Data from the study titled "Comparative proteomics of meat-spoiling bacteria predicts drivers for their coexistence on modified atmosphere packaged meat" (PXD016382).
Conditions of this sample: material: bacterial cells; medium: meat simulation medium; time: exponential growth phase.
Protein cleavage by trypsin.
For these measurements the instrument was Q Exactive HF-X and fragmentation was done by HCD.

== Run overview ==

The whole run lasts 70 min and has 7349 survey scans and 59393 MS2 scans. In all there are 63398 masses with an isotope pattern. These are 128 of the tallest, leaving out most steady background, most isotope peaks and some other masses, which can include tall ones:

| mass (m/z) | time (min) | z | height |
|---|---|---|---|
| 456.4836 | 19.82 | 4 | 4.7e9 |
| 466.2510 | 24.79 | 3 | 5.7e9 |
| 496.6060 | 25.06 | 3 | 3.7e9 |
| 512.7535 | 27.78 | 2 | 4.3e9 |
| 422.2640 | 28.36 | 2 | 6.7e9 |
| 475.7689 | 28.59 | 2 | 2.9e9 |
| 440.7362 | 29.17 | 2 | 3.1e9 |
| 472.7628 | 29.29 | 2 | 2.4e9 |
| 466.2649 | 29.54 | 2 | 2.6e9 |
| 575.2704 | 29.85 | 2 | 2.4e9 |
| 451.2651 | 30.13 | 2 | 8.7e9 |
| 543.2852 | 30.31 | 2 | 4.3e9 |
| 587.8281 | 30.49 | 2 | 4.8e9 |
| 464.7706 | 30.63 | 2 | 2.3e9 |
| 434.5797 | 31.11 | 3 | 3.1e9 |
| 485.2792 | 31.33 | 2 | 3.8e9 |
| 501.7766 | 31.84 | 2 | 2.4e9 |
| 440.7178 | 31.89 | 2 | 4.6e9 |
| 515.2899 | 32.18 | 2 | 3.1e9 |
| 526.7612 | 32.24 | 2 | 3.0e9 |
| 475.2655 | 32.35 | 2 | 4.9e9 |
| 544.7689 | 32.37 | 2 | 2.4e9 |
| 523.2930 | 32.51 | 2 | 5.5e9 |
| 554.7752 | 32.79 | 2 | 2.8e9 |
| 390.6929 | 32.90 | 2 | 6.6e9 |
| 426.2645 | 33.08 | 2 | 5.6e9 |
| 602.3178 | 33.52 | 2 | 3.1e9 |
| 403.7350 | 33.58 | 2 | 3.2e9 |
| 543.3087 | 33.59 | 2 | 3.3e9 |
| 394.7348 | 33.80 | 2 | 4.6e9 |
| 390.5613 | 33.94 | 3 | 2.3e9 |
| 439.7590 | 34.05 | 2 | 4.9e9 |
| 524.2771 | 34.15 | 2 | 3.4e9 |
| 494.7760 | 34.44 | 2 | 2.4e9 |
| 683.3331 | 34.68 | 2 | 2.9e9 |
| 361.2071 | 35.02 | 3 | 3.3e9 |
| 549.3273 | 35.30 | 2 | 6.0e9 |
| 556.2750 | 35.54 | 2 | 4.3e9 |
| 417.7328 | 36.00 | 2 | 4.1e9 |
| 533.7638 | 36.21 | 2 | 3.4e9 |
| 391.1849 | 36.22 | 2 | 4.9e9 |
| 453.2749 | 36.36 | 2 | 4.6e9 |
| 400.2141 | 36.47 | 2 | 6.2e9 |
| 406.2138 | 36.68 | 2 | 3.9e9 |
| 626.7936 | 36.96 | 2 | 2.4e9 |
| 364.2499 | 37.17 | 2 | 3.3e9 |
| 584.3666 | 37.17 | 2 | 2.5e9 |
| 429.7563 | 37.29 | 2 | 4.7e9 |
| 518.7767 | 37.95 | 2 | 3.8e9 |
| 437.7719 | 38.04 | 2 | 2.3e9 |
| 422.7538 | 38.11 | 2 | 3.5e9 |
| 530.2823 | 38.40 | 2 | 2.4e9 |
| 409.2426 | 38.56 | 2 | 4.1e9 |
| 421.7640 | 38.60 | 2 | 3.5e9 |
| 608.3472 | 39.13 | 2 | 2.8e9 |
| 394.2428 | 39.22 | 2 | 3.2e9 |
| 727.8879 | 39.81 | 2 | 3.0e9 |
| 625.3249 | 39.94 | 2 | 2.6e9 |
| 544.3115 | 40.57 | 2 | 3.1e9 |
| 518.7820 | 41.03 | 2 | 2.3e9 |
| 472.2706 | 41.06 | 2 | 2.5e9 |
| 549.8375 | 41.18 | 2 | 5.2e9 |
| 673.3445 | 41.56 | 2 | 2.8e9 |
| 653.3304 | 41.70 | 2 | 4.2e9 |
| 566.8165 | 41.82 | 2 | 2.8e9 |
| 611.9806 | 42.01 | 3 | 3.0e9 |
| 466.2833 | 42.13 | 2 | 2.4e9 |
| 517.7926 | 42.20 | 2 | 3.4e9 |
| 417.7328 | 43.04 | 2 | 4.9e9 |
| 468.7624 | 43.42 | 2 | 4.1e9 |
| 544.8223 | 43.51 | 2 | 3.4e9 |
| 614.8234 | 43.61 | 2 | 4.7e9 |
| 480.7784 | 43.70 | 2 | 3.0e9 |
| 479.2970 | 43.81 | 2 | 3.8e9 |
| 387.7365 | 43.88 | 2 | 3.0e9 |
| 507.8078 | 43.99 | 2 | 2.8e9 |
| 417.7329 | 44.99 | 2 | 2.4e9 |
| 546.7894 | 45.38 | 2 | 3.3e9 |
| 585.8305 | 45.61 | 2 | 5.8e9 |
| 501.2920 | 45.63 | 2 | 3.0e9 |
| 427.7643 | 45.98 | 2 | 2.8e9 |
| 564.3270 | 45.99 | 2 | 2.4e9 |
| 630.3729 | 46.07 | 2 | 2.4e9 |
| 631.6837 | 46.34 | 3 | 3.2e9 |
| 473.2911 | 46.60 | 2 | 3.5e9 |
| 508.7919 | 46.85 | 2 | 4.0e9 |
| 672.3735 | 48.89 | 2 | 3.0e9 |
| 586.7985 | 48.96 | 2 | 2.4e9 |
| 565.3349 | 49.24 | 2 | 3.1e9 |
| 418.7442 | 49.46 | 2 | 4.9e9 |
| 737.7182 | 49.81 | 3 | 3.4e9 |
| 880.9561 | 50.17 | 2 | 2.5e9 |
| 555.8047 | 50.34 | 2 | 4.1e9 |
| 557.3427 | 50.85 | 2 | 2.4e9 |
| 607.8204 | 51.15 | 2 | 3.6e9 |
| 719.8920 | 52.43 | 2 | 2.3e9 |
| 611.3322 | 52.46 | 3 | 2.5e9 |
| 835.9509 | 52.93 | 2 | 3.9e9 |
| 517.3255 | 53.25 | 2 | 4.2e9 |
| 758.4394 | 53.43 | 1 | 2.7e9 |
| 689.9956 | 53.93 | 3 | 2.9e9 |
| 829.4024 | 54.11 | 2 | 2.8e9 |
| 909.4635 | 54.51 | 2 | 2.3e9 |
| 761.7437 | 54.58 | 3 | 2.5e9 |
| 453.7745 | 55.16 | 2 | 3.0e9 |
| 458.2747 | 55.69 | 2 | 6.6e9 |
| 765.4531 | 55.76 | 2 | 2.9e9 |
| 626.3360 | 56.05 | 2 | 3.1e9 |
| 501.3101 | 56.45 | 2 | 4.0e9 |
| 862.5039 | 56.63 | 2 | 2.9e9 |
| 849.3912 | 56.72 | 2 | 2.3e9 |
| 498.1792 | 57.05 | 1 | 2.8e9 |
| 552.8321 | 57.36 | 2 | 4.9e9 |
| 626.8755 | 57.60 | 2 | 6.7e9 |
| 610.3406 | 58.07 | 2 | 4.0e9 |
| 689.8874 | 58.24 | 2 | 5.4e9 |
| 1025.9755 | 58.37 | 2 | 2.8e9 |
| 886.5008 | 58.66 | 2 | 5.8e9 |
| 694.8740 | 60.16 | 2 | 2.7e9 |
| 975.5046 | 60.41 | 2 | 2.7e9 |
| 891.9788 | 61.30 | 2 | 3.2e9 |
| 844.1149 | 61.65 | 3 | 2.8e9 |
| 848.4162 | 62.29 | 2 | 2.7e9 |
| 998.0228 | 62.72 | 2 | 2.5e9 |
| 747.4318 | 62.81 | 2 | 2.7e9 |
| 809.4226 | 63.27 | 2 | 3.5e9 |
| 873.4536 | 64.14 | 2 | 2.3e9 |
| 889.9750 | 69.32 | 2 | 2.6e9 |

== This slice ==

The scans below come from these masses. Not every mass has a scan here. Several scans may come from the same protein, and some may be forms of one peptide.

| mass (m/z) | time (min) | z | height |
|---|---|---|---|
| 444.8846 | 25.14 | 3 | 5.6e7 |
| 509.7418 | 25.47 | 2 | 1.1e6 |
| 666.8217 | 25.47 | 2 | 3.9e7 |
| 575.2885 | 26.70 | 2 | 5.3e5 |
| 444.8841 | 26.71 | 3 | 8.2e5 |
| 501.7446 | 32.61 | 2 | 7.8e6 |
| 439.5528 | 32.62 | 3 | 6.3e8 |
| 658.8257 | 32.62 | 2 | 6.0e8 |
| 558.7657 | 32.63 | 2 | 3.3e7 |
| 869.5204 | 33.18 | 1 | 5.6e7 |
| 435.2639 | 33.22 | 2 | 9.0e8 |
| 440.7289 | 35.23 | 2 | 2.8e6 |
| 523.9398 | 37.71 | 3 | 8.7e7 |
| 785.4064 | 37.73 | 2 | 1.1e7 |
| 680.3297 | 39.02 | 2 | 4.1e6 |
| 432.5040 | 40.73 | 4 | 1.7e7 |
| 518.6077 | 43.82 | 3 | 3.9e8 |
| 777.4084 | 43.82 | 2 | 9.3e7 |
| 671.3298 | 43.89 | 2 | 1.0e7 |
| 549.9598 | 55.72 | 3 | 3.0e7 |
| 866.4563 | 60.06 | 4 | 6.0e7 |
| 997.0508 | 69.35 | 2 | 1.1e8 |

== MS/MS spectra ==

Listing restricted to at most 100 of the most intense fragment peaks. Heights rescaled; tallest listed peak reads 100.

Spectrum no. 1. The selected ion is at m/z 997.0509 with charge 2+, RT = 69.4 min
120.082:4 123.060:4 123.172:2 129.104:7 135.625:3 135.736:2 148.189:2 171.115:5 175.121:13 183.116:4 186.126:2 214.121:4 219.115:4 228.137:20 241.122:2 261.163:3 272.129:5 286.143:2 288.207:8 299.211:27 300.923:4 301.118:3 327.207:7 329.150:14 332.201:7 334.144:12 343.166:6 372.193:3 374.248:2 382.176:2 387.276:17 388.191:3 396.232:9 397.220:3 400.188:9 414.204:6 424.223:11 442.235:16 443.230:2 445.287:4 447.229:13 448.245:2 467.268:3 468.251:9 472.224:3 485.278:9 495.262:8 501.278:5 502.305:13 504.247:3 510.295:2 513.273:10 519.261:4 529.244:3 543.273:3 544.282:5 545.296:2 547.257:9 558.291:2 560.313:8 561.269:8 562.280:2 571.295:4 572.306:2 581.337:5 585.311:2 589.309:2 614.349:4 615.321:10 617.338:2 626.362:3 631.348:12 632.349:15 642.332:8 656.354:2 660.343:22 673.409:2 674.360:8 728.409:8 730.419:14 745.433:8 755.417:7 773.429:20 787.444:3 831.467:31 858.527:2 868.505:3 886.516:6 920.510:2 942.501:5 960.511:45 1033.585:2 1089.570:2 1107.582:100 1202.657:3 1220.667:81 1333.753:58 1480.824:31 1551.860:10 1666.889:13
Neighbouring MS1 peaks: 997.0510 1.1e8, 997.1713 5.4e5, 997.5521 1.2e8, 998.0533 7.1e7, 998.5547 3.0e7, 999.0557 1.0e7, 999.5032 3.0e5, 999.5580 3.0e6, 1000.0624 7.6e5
What each peak is: y9 1107.582, y10 1220.667, y11 1333.753, y8 960.511, y12 1480.824, y7 831.467, a4 299.211, b7 660.343, b8 773.429, b3 228.137, y3 387.276, b5 442.235, a7 632.349, internal GGVD 329.150, y6 730.419, y4 502.305, y14 1666.889, y1 175.121, internal DAFL 447.229, internal DAF 334.144, y5 631.348, b5-H2O 424.223, b6 513.273, y13 1551.860, y4-NH3 485.278, b7-H2O 642.332, a8 745.433, y2 288.207, b6-H2O 495.262, internal AFL 332.201, b4 327.207, b8-H2O 755.417, b9 886.516, internal GVDA 343.166, internal GVD 272.129, y8-H2O 942.501, b2 171.115, immonium F 120.082, internal GGV 214.121, internal AFLL 445.287, internal AF 219.115, y10-H2O 1202.657, internal FL 261.163, b9-H2O 868.505, y9-H2O 1089.570, b10 1033.585, internal FLL 374.248, internal VDA 286.143
Best match: LGGVDAFLLFETVEDVLR (prob. 99%)
Source protein: PTS system mannose-specific EIIAB component (C122C_1463, A0ABP2B7J4)

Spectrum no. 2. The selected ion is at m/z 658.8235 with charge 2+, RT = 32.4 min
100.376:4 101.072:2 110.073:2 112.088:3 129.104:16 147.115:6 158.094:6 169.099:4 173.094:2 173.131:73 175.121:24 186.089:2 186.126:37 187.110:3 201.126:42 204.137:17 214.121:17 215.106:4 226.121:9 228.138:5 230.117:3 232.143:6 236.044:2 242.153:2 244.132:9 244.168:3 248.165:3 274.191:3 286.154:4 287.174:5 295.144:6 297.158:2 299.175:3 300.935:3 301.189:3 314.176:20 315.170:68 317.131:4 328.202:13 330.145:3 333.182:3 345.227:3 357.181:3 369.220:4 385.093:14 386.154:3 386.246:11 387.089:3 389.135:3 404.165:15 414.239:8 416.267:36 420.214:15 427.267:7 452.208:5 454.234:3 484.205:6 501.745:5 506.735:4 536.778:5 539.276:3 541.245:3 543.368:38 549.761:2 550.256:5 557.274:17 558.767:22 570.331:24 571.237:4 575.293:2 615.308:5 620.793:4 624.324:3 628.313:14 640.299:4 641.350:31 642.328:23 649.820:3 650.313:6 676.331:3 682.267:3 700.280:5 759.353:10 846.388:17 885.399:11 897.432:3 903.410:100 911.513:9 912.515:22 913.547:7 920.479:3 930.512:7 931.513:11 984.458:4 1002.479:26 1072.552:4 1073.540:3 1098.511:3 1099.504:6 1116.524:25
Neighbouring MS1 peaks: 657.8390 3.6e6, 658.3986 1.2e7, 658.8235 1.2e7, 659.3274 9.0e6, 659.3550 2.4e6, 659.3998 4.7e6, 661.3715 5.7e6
What each peak is: y9 903.410, a2 173.131, b3 315.170, b2 201.126, y2-H2O 186.126, y10 1002.479, y11 1116.524, y11^2 558.767, y5 557.274, internal NV 214.121, y8 846.388, y2 204.137, y1-H2O 129.104, y4 420.214, y6 628.313, a4 386.246, y9-H2O 885.399, y7 759.353, internal VGS-H2O 226.121, internal VGS 244.132, b4 414.239, p-NH3^2 650.313, y11-NH3 1099.504, y1 147.115, y11-NH3^2 550.256, y9^2 452.208, internal LN 228.138, y10^2 501.745, a3 287.174, y12^2 615.308, y3 333.182, p-H2O^2 649.820, b9 897.432, y2-NH3 187.110, b5-NH3 454.234, y11-H2O 1098.511, y11-H2O^2 549.761, immonium H 110.073, b3-H2O 297.158
Best match: SLNVGSMAHSEGK (prob. 99%)
Source protein: PTS system mannose-specific EIIAB component (C122C_1463, A0ABP2B7J4)

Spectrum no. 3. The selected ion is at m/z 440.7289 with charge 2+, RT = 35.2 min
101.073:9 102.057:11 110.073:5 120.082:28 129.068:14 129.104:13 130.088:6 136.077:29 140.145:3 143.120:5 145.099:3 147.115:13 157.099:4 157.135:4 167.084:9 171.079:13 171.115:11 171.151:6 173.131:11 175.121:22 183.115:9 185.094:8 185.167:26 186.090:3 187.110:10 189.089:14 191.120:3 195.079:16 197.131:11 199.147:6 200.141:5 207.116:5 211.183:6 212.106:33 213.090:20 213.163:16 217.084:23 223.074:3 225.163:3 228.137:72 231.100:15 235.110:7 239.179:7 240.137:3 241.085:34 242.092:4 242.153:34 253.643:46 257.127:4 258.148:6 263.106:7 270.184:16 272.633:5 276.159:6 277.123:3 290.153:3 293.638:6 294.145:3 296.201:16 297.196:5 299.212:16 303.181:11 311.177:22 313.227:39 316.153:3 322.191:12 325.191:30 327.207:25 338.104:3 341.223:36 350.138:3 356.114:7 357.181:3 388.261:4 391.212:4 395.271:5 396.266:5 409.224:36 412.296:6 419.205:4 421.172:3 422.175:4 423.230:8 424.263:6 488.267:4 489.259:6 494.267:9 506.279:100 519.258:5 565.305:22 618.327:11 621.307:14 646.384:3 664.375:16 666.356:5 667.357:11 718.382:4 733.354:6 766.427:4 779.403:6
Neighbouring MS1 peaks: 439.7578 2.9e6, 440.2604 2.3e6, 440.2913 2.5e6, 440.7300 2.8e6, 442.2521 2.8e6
What each peak is: immonium F 120.082, b2 217.084, y5 565.305, y6 664.375, a2 189.089, y1-H2O 129.104, y1 147.115, immonium E 102.057, y4 494.267, y3 423.230, y2 276.159, y1-NH3 130.088, y7 779.403, y2-H2O 258.148, b3 316.153
Best match: TDVAAFEK (prob. 90%)
Source protein: PTS system mannose-specific EIIAB component (C122C_1463, A0ABP2B7J4)

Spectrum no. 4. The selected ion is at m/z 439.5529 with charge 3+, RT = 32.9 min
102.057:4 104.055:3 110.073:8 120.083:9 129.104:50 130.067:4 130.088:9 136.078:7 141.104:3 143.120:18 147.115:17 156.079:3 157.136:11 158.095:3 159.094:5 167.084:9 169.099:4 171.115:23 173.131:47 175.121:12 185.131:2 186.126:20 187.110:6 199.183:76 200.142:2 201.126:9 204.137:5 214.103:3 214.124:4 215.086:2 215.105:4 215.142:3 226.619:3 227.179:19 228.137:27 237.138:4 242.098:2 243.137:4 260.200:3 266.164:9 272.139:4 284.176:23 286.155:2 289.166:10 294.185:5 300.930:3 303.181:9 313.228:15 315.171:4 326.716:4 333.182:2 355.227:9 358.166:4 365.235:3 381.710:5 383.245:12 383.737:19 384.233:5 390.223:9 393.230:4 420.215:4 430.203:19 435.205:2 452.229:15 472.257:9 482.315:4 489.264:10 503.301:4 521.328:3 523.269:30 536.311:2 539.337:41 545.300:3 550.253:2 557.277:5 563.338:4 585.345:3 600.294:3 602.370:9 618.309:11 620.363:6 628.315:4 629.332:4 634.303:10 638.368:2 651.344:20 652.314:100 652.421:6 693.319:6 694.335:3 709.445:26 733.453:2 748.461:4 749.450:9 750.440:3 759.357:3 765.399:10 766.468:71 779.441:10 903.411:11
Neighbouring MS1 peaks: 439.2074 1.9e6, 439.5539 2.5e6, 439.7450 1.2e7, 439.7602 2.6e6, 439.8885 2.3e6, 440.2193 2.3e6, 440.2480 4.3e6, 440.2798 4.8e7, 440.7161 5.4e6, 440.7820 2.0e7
Same neutral mass as scan 2, in a different charge state and at about the same time. Recurring here: scan 2's y1, y2, y3, y4, y5, y6, y7 and y9.
What each peak is: y1-H2O 129.104, a2 173.131, y2-H2O 186.126, y1 147.115, y9 903.411, y1-NH3 130.088, b2 201.126, immonium H 110.073, y2-NH3 187.110, y2 204.137, y5 557.277, y6 628.315, immonium E 102.057, y4 420.215, b3 315.171, immonium M 104.055, y7 759.357, y3 333.182, y11-NH3^2 550.253
Best match: SLNVGSMAHSEGK (prob. 90%)
Source protein: PTS system mannose-specific EIIAB component (C122C_1463, A0ABP2B7J4)

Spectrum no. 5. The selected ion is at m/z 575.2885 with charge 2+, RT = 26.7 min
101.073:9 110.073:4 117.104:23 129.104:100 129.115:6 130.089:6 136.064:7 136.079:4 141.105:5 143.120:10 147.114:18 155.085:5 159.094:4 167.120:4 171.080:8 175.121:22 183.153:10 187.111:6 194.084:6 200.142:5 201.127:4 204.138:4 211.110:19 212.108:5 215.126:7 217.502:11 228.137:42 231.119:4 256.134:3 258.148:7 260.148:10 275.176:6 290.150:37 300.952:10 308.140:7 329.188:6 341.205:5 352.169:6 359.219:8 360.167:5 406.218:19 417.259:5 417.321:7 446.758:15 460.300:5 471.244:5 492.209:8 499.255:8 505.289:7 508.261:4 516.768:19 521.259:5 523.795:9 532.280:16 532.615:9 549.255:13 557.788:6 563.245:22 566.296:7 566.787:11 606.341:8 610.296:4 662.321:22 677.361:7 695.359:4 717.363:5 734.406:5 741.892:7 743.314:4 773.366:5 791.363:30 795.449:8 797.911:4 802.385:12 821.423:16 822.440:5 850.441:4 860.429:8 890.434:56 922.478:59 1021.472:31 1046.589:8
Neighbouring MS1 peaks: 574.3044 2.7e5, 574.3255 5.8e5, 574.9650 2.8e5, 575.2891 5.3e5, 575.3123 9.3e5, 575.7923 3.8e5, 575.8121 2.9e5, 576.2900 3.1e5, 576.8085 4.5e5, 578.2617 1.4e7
What each peak is: y8 890.434, y2 290.150, y9 1021.472, y7 791.363, y5 563.245, y1 175.121, y6 662.321, b2 260.148, b3 359.219, b8 860.429, y4 492.209, internal VAS 258.148, immonium R 129.115, b3-H2O 341.205
Best match: KMVEVASDDR (prob. 99%)
Source protein: PTS system mannose-specific EIIAB component (C122C_1463, A0ABP2B7J4)

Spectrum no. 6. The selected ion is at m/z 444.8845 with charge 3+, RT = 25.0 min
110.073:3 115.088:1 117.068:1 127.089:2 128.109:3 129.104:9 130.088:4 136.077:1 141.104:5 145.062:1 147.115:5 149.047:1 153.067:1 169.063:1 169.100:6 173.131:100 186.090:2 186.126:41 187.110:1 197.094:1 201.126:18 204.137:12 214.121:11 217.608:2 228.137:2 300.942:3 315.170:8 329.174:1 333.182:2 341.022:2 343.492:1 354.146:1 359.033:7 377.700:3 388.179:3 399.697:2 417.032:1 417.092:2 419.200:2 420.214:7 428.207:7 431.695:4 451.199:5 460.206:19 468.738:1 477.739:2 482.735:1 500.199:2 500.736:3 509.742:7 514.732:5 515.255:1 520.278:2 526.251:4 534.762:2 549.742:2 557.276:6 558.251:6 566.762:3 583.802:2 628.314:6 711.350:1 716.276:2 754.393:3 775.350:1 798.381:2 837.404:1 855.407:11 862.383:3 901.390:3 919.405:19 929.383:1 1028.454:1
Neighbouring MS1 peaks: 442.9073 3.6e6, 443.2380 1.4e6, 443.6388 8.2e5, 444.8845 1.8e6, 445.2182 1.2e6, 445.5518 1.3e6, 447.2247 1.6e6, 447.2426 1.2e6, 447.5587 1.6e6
Against scan 4, the neutral mass is about 15.99 Da heavier. The peaks in common include scan 4's b2, b3, y1, y2, y3, y4, y5 and y6. Moved by the same mass: scan 4's y7 to 775.350, y9 to 919.405.
What each peak is: a2 173.131, y2-H2O 186.126, y9 919.405, y9^2 460.206, b2 201.126, y2 204.137, y9-CH4SO 855.407, internal NV 214.121, y1-H2O 129.104, b3 315.170, y9-CH4SO^2 428.207, y4 420.214, y10^2 509.742, y5 557.276, y11-NH3^2 558.251, y6 628.314, y1 147.115, y9-H2O^2 451.199, y8^2 431.695, y1-NH3 130.088, immonium H 110.073, y9-H2O 901.390, y8 862.383, y7^2 388.179, b10^2 500.736, y11^2 566.762, internal LN 228.137, y10-CH4SO^2 477.739, y8-CH4SO 798.381, y11-CH4SO^2 534.762, y3 333.182, y8-CH4SO^2 399.697, y7-CH4SO 711.350, y2-NH3 187.110, internal GS 145.062, y7 775.350, internal GS-CO 117.068, internal HSE 354.146
Best match: SLNVGSM[Oxidation]AHSEGK (prob. 99%)
Source protein: PTS system mannose-specific EIIAB component (C122C_1463, A0ABP2B7J4)

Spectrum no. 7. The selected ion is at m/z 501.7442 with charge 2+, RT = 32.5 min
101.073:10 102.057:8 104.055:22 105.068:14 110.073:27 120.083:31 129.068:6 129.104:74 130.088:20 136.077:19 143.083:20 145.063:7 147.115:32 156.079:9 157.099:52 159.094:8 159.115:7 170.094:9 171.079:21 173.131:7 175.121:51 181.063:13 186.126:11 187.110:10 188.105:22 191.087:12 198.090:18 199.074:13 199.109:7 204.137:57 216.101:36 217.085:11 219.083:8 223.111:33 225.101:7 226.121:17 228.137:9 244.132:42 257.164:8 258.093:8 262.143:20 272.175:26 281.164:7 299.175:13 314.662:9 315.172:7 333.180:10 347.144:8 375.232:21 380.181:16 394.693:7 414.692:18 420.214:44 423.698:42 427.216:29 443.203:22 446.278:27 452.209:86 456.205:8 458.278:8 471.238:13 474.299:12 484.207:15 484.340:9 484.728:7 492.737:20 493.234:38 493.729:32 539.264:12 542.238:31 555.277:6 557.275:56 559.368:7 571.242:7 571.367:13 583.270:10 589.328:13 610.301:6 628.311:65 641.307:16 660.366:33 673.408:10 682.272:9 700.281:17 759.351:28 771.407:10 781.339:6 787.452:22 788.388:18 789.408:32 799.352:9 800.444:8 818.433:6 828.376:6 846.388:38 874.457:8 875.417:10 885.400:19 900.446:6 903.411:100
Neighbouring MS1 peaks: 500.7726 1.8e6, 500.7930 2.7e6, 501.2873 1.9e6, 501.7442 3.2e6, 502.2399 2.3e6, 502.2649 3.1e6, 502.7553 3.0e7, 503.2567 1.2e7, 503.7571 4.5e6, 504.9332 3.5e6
Relative to scan 2, the neutral mass is about 314.16 Da lighter. The two peak together, so the shorter may have broken off the longer in the ion source. Recurring here: scan 2's y3, y4, y5, y6, y7, y8, y9 and y9^2. Moved by the same mass: scan 2's b9 to 583.270 (b6 here).
What each peak is: y9 903.411, y9^2 452.209, a2 129.104, y6 628.311, y2 204.137, y5 557.275, b2 157.099, y4 420.214, b3 244.132, y8^2 423.698, p-NH3^2 493.234, y8 846.388, y1 147.115, y7 759.351, immonium H 110.073, y9-H2O^2 443.203, immonium M 104.055, y1-NH3 130.088, p-H2O^2 492.737, y9-H2O 885.400, y8-H2O^2 414.692, b3-H2O 226.121, y7^2 380.181, internal SE-H2O 199.074, y5-H2O 539.264, internal SM-CO 191.087, y2-H2O 186.126, internal SE 217.085, y2-NH3 187.110, y3 333.180, b6 583.270, y6^2 314.662, b8 799.352, internal SM 219.083, immonium E 102.057, internal GSMA 347.144, internal GS 145.063, y3-H2O 315.172, internal HS 225.101, y6-H2O 610.301, y8-H2O 828.376, a6 555.277, b8-H2O 781.339
Best match: VGSMAHSEGK (prob. 99%)
Source protein: PTS system mannose-specific EIIAB component (C122C_1463, A0ABP2B7J4)

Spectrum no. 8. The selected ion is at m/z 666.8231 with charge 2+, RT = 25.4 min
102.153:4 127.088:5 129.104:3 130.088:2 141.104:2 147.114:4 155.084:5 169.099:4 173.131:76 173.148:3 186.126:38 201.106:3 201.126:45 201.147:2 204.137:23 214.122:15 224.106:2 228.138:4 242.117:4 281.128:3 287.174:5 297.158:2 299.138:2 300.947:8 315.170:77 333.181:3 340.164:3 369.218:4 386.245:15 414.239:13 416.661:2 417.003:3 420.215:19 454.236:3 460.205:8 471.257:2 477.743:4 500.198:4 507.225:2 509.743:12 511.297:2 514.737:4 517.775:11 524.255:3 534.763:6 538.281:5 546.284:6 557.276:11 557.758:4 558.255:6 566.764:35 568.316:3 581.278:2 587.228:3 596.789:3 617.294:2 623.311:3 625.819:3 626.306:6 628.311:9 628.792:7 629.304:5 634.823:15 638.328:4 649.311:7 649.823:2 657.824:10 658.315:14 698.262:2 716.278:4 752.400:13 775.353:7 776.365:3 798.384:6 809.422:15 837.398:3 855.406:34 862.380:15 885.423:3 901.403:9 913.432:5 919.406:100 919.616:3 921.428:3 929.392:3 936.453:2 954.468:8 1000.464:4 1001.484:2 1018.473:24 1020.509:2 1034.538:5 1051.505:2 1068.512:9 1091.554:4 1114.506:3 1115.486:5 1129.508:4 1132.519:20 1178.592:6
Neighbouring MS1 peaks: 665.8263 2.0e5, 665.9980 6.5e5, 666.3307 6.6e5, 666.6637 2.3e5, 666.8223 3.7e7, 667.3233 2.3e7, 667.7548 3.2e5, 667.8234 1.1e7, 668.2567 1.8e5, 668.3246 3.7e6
The same neutral mass as scan 6, in a different charge state and at about the same time. The peaks in common include that scan's y5, y6, y7, y8, y9, y9^2, y10^2 and y11^2.
What each peak is: y9 919.406, b3 315.170, a2 173.131, b2 201.126, y2-H2O 186.126, y11^2 566.764, y9-CH4SO 855.406, y10 1018.473, y2 204.137, y11 1132.519, y4 420.215, y8 862.380, internal NV 214.122, a4 386.245, p-CH4SO^2 634.823, p-NH3^2 658.315, b4 414.239, y10^2 509.743, y5 557.276, y6 628.311, y9^2 460.205, y7 775.353, y11-CH4SO^2 534.763, y11-NH3^2 558.255, y8-CH4SO 798.384, a3 287.174, y11-NH3 1115.486, b9 913.432, y10-CH4SO^2 477.743, b11 1129.508, internal LN 228.138, y1 147.114, y11-H2O^2 557.758, b10 1000.464, y1-H2O 129.104, y3 333.181, b8 776.365, y12^2 623.311, b5-NH3 454.236, y11-H2O 1114.506, b3-H2O 297.158, b5 471.257, y1-NH3 130.088
Best match: SLNVGSM[Oxidation]AHSEGK (prob. 99%)
Source protein: PTS system mannose-specific EIIAB component (C122C_1463, A0ABP2B7J4)

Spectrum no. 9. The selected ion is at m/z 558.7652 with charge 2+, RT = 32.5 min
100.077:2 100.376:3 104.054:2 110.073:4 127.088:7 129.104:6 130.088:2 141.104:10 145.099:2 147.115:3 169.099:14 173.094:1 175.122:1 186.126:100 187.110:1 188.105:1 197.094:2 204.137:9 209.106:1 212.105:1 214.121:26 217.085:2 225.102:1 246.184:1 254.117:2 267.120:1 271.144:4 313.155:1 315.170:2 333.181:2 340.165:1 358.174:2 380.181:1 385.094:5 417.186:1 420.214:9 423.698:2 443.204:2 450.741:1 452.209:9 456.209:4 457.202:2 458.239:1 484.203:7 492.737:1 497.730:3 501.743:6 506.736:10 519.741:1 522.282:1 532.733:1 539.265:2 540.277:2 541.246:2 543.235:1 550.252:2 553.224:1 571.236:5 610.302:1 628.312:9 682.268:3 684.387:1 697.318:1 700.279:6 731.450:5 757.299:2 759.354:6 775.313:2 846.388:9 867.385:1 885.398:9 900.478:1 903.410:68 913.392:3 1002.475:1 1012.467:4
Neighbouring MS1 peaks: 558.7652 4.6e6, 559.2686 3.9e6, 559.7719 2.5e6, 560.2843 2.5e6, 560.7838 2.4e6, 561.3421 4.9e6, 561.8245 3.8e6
Against scan 7, the neutral mass is about 114.04 Da heavier. The two peak together, so the shorter may have broken off the longer in the ion source. Shared peaks include scan 7's y4, y6, y7, y7^2, y8, y8^2, y9 and y9^2. Shifted by that mass: that scan's b2 to 271.144 (b3 here), b3 to 358.174 (b4 here), b6 to 697.318 (b7 here), b8 to 913.392 (b9 here).
What each peak is: a2 186.126, y9 903.410, b2 214.121, y9-H2O 885.398, y6 628.312, y4 420.214, y2 204.137, y8 846.388, y9^2 452.209, y7 759.354, y10^2 501.743, y1-H2O 129.104, immonium H 110.073, b3 271.144, b9 913.392, y1 147.115, b3-NH3 254.117, p-NH3^2 550.252, internal SE 217.085, y5-H2O 539.265, y9-H2O^2 443.204, b2-NH3 197.094, y3 333.181, b4 358.174, y1-NH3 130.088, immonium M 104.054, y8^2 423.698, y3-H2O 315.170, b9^2 457.202, y10-H2O^2 492.737, internal HS 225.102, y2-NH3 187.110, y6-H2O 610.302, y10 1002.475, y7^2 380.181, b6-NH3 543.235, b4-H2O 340.165, b7 697.318, internal AH 209.106
Best match: NVGSMAHSEGK (prob. 99%)
Source protein: PTS system mannose-specific EIIAB component (C122C_1463, A0ABP2B7J4)

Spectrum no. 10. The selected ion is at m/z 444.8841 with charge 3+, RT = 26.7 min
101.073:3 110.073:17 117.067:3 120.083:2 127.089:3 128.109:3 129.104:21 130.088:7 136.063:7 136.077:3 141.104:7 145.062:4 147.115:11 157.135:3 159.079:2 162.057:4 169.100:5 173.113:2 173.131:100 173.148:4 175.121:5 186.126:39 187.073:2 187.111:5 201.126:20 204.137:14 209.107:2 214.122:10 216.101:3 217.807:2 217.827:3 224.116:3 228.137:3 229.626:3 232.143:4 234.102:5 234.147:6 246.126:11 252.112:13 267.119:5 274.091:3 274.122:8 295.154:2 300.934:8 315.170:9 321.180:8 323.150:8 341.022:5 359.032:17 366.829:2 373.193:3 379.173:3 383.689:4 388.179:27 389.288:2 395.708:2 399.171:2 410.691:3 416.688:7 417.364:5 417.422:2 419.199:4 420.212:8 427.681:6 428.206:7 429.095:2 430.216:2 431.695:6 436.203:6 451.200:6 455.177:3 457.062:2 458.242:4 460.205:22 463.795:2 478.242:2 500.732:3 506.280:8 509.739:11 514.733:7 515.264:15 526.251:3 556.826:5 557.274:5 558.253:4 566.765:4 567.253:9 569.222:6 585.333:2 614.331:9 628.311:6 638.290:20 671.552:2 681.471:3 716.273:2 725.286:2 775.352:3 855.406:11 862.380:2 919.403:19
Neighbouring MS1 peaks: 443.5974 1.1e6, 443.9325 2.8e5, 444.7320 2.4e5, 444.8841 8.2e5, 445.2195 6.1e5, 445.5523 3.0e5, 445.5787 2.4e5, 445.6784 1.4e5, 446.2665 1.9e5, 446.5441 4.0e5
The same neutral mass as scan 8, at another charge. Shared peaks include scan 8's y5, y6, y7, y8, y9, y9^2, y10^2 and y11^2.
What each peak is: a2 173.131, y2-H2O 186.126, y7^2 388.179, y9^2 460.205, y1-H2O 129.104, b2 201.126, y9 919.403, immonium H 110.073, y2 204.137, y10^2 509.739, y9-CH4SO 855.406, y1 147.115, internal NV 214.122, b3 315.170, y4 420.212, y9-CH4SO^2 428.206, y1-NH3 130.088, y6 628.311, y8^2 431.695, y9-H2O^2 451.200, y5 557.274, y2-NH3 187.111, y11^2 566.765, y11-NH3^2 558.253, internal GS 145.062, y7-H2O^2 379.173, internal GS-CO 117.067, internal LN 228.137, y7 775.352, b10^2 500.732, internal EG-CO 159.079, y8 862.380, internal EG 187.073, internal AH 209.107
Best match: SLNVGSM[Oxidation]AHSEGK (prob. 99%)
Source protein: PTS system mannose-specific EIIAB component (C122C_1463, A0ABP2B7J4)

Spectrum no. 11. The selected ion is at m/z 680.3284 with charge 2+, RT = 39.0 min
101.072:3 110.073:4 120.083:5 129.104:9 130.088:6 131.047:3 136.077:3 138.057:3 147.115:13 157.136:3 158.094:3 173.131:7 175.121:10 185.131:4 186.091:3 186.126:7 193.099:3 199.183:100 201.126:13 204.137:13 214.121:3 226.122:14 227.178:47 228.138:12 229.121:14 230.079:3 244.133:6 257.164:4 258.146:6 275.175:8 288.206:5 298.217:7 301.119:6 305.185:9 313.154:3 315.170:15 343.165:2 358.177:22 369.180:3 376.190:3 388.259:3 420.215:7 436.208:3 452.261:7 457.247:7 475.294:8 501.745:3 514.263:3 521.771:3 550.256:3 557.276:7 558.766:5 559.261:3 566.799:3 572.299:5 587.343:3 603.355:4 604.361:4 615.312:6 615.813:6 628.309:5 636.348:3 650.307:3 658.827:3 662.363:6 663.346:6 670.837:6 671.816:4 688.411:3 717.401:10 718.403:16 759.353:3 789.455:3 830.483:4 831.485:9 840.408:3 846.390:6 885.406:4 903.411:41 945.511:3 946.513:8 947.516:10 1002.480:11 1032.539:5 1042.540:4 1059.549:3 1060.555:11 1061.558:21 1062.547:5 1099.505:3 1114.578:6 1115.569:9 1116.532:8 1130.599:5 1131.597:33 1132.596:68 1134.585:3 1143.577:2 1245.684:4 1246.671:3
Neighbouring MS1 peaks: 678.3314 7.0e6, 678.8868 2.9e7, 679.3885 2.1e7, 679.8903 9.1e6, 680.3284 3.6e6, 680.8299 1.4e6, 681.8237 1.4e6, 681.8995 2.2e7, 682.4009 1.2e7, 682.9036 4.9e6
Relative to scan 4, this peptide measures about 43.01 Da heavier. Recurring here: that scan's y1, y2, y4, y5, y6, y7 and y9. Shifted by that mass: that scan's b2 to 244.133, b3 to 358.177.
What each peak is: y9 903.411, b3 358.177, y3-H2O 315.170, b2-H2O 226.122, y1 147.115, y2 204.137, y10 1002.480, y1-H2O 129.104, y11 1116.532, y4 420.215, b4 457.247, y5 557.276, y2-H2O 186.126, y12^2+i 615.813, y1-NH3 130.088, y12^2 615.312, b2 244.133, y8 846.390, y6 628.309, y11^2 558.766, y9-H2O 885.406, immonium H 110.073, p-NH3^2 671.816, y7 759.353, y11-NH3 1099.505, y11-NH3^2 550.256, y10^2 501.745, b1 131.047
Best match: [Carbamyl]-SLNVGSMAHSEGK (prob. 90%)
Source protein: PTS system mannose-specific EIIAB component (C122C_1463, A0ABP2B7J4)

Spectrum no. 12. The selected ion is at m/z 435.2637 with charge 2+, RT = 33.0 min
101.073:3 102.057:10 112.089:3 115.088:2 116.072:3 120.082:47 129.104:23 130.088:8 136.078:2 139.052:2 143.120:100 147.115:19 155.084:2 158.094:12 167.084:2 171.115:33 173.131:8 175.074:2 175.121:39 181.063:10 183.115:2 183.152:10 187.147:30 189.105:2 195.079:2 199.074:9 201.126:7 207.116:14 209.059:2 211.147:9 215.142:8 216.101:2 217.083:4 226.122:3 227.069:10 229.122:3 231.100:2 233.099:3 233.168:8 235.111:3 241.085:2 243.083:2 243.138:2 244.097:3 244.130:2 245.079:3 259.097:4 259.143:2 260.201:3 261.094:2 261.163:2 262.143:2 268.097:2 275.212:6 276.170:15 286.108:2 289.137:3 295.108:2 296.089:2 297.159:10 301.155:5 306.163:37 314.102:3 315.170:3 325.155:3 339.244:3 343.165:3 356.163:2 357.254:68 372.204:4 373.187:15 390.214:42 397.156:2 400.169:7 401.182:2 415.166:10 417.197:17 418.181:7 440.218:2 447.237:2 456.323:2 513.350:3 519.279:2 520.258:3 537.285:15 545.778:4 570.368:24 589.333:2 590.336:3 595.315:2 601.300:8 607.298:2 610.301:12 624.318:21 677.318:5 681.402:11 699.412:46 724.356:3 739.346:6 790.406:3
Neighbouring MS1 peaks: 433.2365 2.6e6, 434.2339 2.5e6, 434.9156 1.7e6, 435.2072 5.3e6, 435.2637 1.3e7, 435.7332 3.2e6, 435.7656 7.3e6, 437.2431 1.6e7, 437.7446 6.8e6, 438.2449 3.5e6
What each peak is: a2 143.120, y3 357.254, y7 699.412, b2 171.115, y6 570.368, y1-H2O 129.104, y1 147.115, y7-H2O 681.402, immonium E 102.057, y1-NH3 130.088, y2 260.201, y5 513.350, internal EGG 244.097, y3-H2O 339.244, internal VEGG 343.165, y4 456.323
Best match: AVEGGVPIK (prob. 99%)
Source protein: PTS system mannose-specific EIIAB component (C122C_1463, A0ABP2B7J4)

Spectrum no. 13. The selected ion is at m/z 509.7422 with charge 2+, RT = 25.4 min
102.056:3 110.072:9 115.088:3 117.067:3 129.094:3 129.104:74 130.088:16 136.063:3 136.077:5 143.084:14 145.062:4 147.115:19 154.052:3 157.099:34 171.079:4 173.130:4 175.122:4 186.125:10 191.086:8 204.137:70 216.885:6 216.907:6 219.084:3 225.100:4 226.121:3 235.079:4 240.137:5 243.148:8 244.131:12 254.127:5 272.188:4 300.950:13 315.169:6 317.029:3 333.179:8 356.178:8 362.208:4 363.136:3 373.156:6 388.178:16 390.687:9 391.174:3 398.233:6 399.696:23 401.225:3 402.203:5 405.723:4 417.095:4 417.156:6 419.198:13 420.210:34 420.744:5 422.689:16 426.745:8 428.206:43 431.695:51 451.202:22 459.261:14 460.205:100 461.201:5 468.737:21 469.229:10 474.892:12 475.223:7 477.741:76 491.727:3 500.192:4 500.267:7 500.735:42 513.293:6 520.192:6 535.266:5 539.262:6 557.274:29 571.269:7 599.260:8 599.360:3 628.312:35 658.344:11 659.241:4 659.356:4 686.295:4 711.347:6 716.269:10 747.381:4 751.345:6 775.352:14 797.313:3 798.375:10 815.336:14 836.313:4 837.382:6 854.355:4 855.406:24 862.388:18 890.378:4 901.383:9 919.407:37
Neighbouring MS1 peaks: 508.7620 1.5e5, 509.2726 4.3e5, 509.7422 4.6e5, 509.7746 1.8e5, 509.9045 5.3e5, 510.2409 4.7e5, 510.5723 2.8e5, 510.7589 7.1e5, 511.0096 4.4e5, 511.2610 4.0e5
Relative to scan 7, the neutral mass is about 16.00 Da heavier. Recurring here: that scan's b2, b3, y1, y2, y3, y4, y5 and y6. Shifted by that mass, divided by the ion's charge: scan 7's b6 to 599.260, b8 to 815.336, y7 to 775.352, y7^2 to 388.178, y8 to 862.388.
What each peak is: y9^2 460.205, p-CH4SO^2 477.741, a2 129.104, y2 204.137, y8^2 431.695, y9-CH4SO^2 428.206, p-H2O^2 500.735, y9 919.407, y6 628.312, b2 157.099, y4 420.210, y5 557.274, y9-CH4SO 855.406, y8-CH4SO^2 399.696, y9-H2O^2 451.202, y1 147.115, y8 862.388, y1-NH3 130.088, y8-H2O^2 422.689, y7^2 388.178, y7 775.352, b8 815.336, b3 244.131, y2-H2O 186.125, y9-H2O 901.383, immonium H 110.072, y3 333.179, y7-CH4SO^2 356.178, internal M[Oxidation]A-CO 191.086, b6 599.260, a6 571.269, y3-H2O 315.169, b8-CH4SO 751.345, y7-CH4SO 711.347, b4-H2O 373.156, y5-H2O 539.262, y4-H2O 402.203, b6-CH4SO 535.266, b9-H2O 854.355, b7 686.295, internal SM[Oxidation] 235.079, internal HS 225.100, internal GS 145.062, b3-H2O 226.121, internal GS-CO 117.067, b4 391.174, internal GSM[Oxidation]A 363.136, internal M[Oxidation]A 219.084, immonium E 102.056
Best match: VGSM[Oxidation]AHSEGK (prob. 99%)
Source protein: PTS system mannose-specific EIIAB component (C122C_1463, A0ABP2B7J4)

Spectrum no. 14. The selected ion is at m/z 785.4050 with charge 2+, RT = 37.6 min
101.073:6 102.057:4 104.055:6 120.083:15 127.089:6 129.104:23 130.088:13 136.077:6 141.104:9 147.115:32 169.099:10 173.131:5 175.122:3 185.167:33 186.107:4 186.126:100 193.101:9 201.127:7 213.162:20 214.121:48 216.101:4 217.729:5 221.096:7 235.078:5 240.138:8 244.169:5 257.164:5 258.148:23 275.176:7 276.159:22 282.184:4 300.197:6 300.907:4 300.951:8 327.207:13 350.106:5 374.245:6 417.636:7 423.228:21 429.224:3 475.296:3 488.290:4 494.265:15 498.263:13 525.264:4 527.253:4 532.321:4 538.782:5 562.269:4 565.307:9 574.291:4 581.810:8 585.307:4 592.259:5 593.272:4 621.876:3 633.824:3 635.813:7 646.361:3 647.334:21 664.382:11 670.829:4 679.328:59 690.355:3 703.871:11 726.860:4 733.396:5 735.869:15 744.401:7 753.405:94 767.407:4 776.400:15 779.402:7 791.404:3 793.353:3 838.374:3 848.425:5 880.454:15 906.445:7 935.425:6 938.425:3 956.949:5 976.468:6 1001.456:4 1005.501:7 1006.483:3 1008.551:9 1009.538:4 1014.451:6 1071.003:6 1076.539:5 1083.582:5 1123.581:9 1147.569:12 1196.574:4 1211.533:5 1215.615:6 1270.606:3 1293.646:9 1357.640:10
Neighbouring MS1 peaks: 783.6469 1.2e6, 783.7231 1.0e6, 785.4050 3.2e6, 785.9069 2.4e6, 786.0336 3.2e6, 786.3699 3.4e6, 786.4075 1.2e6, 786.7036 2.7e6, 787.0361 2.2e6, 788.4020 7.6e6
Compared with scan 3, the neutral mass is about 689.35 Da heavier. Recurring here: that scan's y1, y2, y3, y4, y5, y6 and y7. Shifted by that mass: that scan's b2 to 906.445 (b8 here), b3 to 1005.501 (b9 here).
What each peak is: p-CH4SO^2 753.405, y12^2 679.328, a2 185.167, y1 147.115, y1-H2O 129.104, y2-H2O 258.148, y2 276.159, y3 423.228, b2 213.162, y8 880.454, y4 494.265, immonium F 120.083, p-H2O^2 776.400, y13^2 735.869, b5-CH4SO 498.263, y1-NH3 130.088, b11 1147.569, y13-CH4SO^2 703.871, y6 664.382, y12 1357.640, y9 1008.551, y10 1123.581, y5 565.307, y12-CH4SO 1293.646, b8 906.445, y11^2 635.813, internal LS 201.127, y7 779.402, b9 1005.501, immonium M 104.055, b3 300.197, internal LS-CO 173.131, internal SM[Oxidation]D 350.106, b10 1076.539, internal SM[Oxidation] 235.078, b11-CH4SO 1083.582, b10^2 538.782, immonium E 102.057, b5 562.269, b3-H2O 282.184, y13-H2O^2 726.860, b11^2 574.291, y6-H2O 646.361, b7 791.404, b6 690.355, y11 1270.606, b4-H2O 429.224
Best match: VLSM[Oxidation]DKTDVAAFEK (prob. 99%)
Source protein: PTS system mannose-specific EIIAB component (C122C_1463, A0ABP2B7J4)

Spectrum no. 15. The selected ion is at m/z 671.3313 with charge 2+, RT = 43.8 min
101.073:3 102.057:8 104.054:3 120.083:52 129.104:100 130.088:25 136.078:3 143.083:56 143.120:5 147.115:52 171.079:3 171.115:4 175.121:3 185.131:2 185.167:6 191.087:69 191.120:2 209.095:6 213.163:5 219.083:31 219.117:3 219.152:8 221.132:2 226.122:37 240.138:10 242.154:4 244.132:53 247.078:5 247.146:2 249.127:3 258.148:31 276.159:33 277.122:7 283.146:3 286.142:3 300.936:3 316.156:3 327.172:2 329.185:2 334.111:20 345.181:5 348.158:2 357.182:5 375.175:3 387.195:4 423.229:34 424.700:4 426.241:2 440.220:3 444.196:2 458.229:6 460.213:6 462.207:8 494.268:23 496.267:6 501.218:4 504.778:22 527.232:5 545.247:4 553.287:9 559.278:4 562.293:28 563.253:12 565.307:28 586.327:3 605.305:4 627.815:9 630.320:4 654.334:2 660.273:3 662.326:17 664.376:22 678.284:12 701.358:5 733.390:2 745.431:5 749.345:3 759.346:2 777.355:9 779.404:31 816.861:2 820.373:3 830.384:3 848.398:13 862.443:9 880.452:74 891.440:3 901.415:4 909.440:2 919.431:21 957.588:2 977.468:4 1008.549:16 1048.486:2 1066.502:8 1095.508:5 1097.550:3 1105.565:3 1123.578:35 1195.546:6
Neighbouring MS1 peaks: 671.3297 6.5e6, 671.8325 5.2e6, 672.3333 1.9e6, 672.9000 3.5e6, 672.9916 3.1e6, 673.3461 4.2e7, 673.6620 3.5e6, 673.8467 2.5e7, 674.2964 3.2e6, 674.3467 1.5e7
Against scan 3, this peptide measures about 461.20 Da heavier. The peaks in common include scan 3's y1, y2, y3, y4, y5, y6 and y7. Shifted by that mass: that scan's b2 to 678.284 (b6 here), b3 to 777.355 (b7 here).
What each peak is: y1-H2O 129.104, y8 880.452, a2 191.087, internal AA 143.083, internal DK 244.132, y1 147.115, immonium F 120.083, y10 1123.578, y3 423.229, y2 276.159, b2 219.083, y2-H2O 258.148, y7 779.404, y5 565.307, y10^2 562.293, y1-NH3 130.088, y4 494.268, y9^2 504.778, y6 664.376, b9 919.431, b3 334.111, p-H2O^2 662.326, y9 1008.549, b8 848.398, b6 678.284, b5 563.253, y8-H2O 862.443, b7 777.355, y11^2 627.815, y10-H2O^2 553.287, immonium E 102.057, b4 462.207, b10 1066.502, internal FE 277.122, internal DKTD 460.213, y9-NH3^2 496.267, b11 1195.546, internal VA-CO 143.120, internal DVAA 357.182, internal DKT 345.181, internal MD 247.078, b9-H2O 901.415, internal VA 171.115, internal TDVA 387.195, b5-H2O 545.247, b8^2 424.700, internal VAA 242.154, internal FE-CO 249.127, y10-H2O 1105.565, internal AF 219.117, b8-H2O 830.384, internal MDK 375.175, immonium M 104.054, b6-H2O 660.273, a9 891.440, internal TDV 316.156, internal DVA 286.142, b10-H2O 1048.486, internal DKT-H2O 327.172, internal AF-CO 191.120, internal AFE 348.158, b4-H2O 444.196, b7-H2O 759.346
Best match: SMDKTDVAAFEK (prob. 99%)
Source protein: PTS system mannose-specific EIIAB component (C122C_1463, A0ABP2B7J4)

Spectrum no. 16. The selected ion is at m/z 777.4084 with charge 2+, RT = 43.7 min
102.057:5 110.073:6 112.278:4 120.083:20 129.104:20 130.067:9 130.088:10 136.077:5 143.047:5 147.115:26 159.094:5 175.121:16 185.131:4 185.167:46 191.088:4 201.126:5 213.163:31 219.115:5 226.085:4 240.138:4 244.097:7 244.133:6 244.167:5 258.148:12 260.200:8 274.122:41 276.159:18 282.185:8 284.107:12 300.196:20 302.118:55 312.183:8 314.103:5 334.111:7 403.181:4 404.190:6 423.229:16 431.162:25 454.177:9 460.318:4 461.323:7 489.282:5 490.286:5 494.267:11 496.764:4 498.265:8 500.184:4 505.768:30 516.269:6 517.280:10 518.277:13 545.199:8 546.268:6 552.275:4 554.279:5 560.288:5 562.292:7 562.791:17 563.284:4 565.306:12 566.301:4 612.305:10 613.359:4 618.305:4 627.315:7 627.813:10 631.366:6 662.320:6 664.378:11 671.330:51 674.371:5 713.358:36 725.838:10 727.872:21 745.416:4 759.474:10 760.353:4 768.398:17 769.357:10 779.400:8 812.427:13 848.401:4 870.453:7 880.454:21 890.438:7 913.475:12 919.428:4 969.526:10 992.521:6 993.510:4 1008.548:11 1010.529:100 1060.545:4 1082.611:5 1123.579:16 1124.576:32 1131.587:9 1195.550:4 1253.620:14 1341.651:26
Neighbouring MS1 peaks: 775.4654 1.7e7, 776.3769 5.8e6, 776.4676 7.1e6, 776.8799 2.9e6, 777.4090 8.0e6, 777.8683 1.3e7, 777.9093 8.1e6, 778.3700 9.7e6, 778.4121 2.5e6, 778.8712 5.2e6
Compared with scan 14, the neutral mass is about 15.99 Da lighter. The peaks in common include scan 14's y3, y4, y5, y6, y7, y8, y9 and y10. Shifted by that mass, divided by the ion's charge: that scan's b5 to 546.268, b8 to 890.438, b10 to 1060.545, b11 to 1131.587, b11^2 to 566.301.
What each peak is: y12^2 671.330, a2 185.167, b2 213.163, y1 147.115, y12 1341.651, y8 880.454, y13^2 727.872, y1-H2O 129.104, b3 300.196, immonium F 120.083, y2 276.159, p-H2O^2 768.398, y10 1123.579, y3 423.229, y2-H2O 258.148, y5 565.306, y9 1008.548, y6 664.378, y4 494.267, y11^2 627.813, y1-NH3 130.088, b11 1131.587, b3-H2O 282.185, y7 779.400, y10^2 562.292, internal SMD 334.111, b8 890.438, b5 546.268, y12-H2O^2 662.320, immonium E 102.057, b11^2 566.301, b10 1060.545
Best match: VLSMDKTDVAAFEK (prob. 99%)
Source protein: PTS system mannose-specific EIIAB component (C122C_1463, A0ABP2B7J4)
Likely interfering peptide: DWENPTVTNWHR/2 at m/z 777.87, with y1 175.121, b2 302.118, y2 312.183, b3 431.162, y3 498.265, y4 612.305, y5 713.358, y6 812.427, y7 913.475, y8 1010.529, y9 1124.576, y10 1253.620

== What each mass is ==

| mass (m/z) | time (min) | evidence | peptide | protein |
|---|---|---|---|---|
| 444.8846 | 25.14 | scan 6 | SLNVGSM[Oxidation]AHSEGK | PTS system mannose-specific EIIAB component (A0ABP2B7J4) |
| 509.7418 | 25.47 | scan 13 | VGSM[Oxidation]AHSEGK | PTS system mannose-specific EIIAB component (A0ABP2B7J4) |
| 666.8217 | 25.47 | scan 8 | SLNVGSM[Oxidation]AHSEGK | PTS system mannose-specific EIIAB component (A0ABP2B7J4) |
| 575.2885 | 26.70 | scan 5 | KMVEVASDDR | PTS system mannose-specific EIIAB component (A0ABP2B7J4) |
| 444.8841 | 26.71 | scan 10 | SLNVGSM[Oxidation]AHSEGK | PTS system mannose-specific EIIAB component (A0ABP2B7J4) |
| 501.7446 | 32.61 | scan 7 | VGSMAHSEGK | PTS system mannose-specific EIIAB component (A0ABP2B7J4) |
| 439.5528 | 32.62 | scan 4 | SLNVGSMAHSEGK | PTS system mannose-specific EIIAB component (A0ABP2B7J4) |
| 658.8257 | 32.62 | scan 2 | SLNVGSMAHSEGK | PTS system mannose-specific EIIAB component (A0ABP2B7J4) |
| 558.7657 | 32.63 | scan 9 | NVGSMAHSEGK | PTS system mannose-specific EIIAB component (A0ABP2B7J4) |
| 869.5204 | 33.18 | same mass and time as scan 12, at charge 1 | AVEGGVPIK | PTS system mannose-specific EIIAB component (A0ABP2B7J4) |
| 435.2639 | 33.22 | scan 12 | AVEGGVPIK | PTS system mannose-specific EIIAB component (A0ABP2B7J4) |
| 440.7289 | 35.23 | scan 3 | TDVAAFEK | PTS system mannose-specific EIIAB component (A0ABP2B7J4) |
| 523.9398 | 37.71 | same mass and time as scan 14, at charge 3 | VLSM[Oxidation]DKTDVAAFEK | PTS system mannose-specific EIIAB component (A0ABP2B7J4) |
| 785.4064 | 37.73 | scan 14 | VLSM[Oxidation]DKTDVAAFEK | PTS system mannose-specific EIIAB component (A0ABP2B7J4) |
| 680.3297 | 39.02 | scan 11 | [Carbamyl]-SLNVGSMAHSEGK | PTS system mannose-specific EIIAB component (A0ABP2B7J4) |
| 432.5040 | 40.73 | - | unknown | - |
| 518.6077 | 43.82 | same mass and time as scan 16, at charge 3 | VLSMDKTDVAAFEK | PTS system mannose-specific EIIAB component (A0ABP2B7J4) |
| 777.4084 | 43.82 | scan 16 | VLSMDKTDVAAFEK | PTS system mannose-specific EIIAB component (A0ABP2B7J4) |
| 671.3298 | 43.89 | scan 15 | SMDKTDVAAFEK | PTS system mannose-specific EIIAB component (A0ABP2B7J4) |
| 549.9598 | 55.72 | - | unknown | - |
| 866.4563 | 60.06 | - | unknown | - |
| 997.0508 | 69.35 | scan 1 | LGGVDAFLLFETVEDVLR | PTS system mannose-specific EIIAB component (A0ABP2B7J4) |

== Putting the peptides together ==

- Scans 1, 2, 3, 4, 5, 6, 7, 8, 9, 10, 11, 12, 13, 14, 15 and 16: 9 peptides of PTS system mannose-specific EIIAB component (C122C_1463, A0ABP2B7J4). These scans cover residues 217-266 and 272-285 of its 316 residues.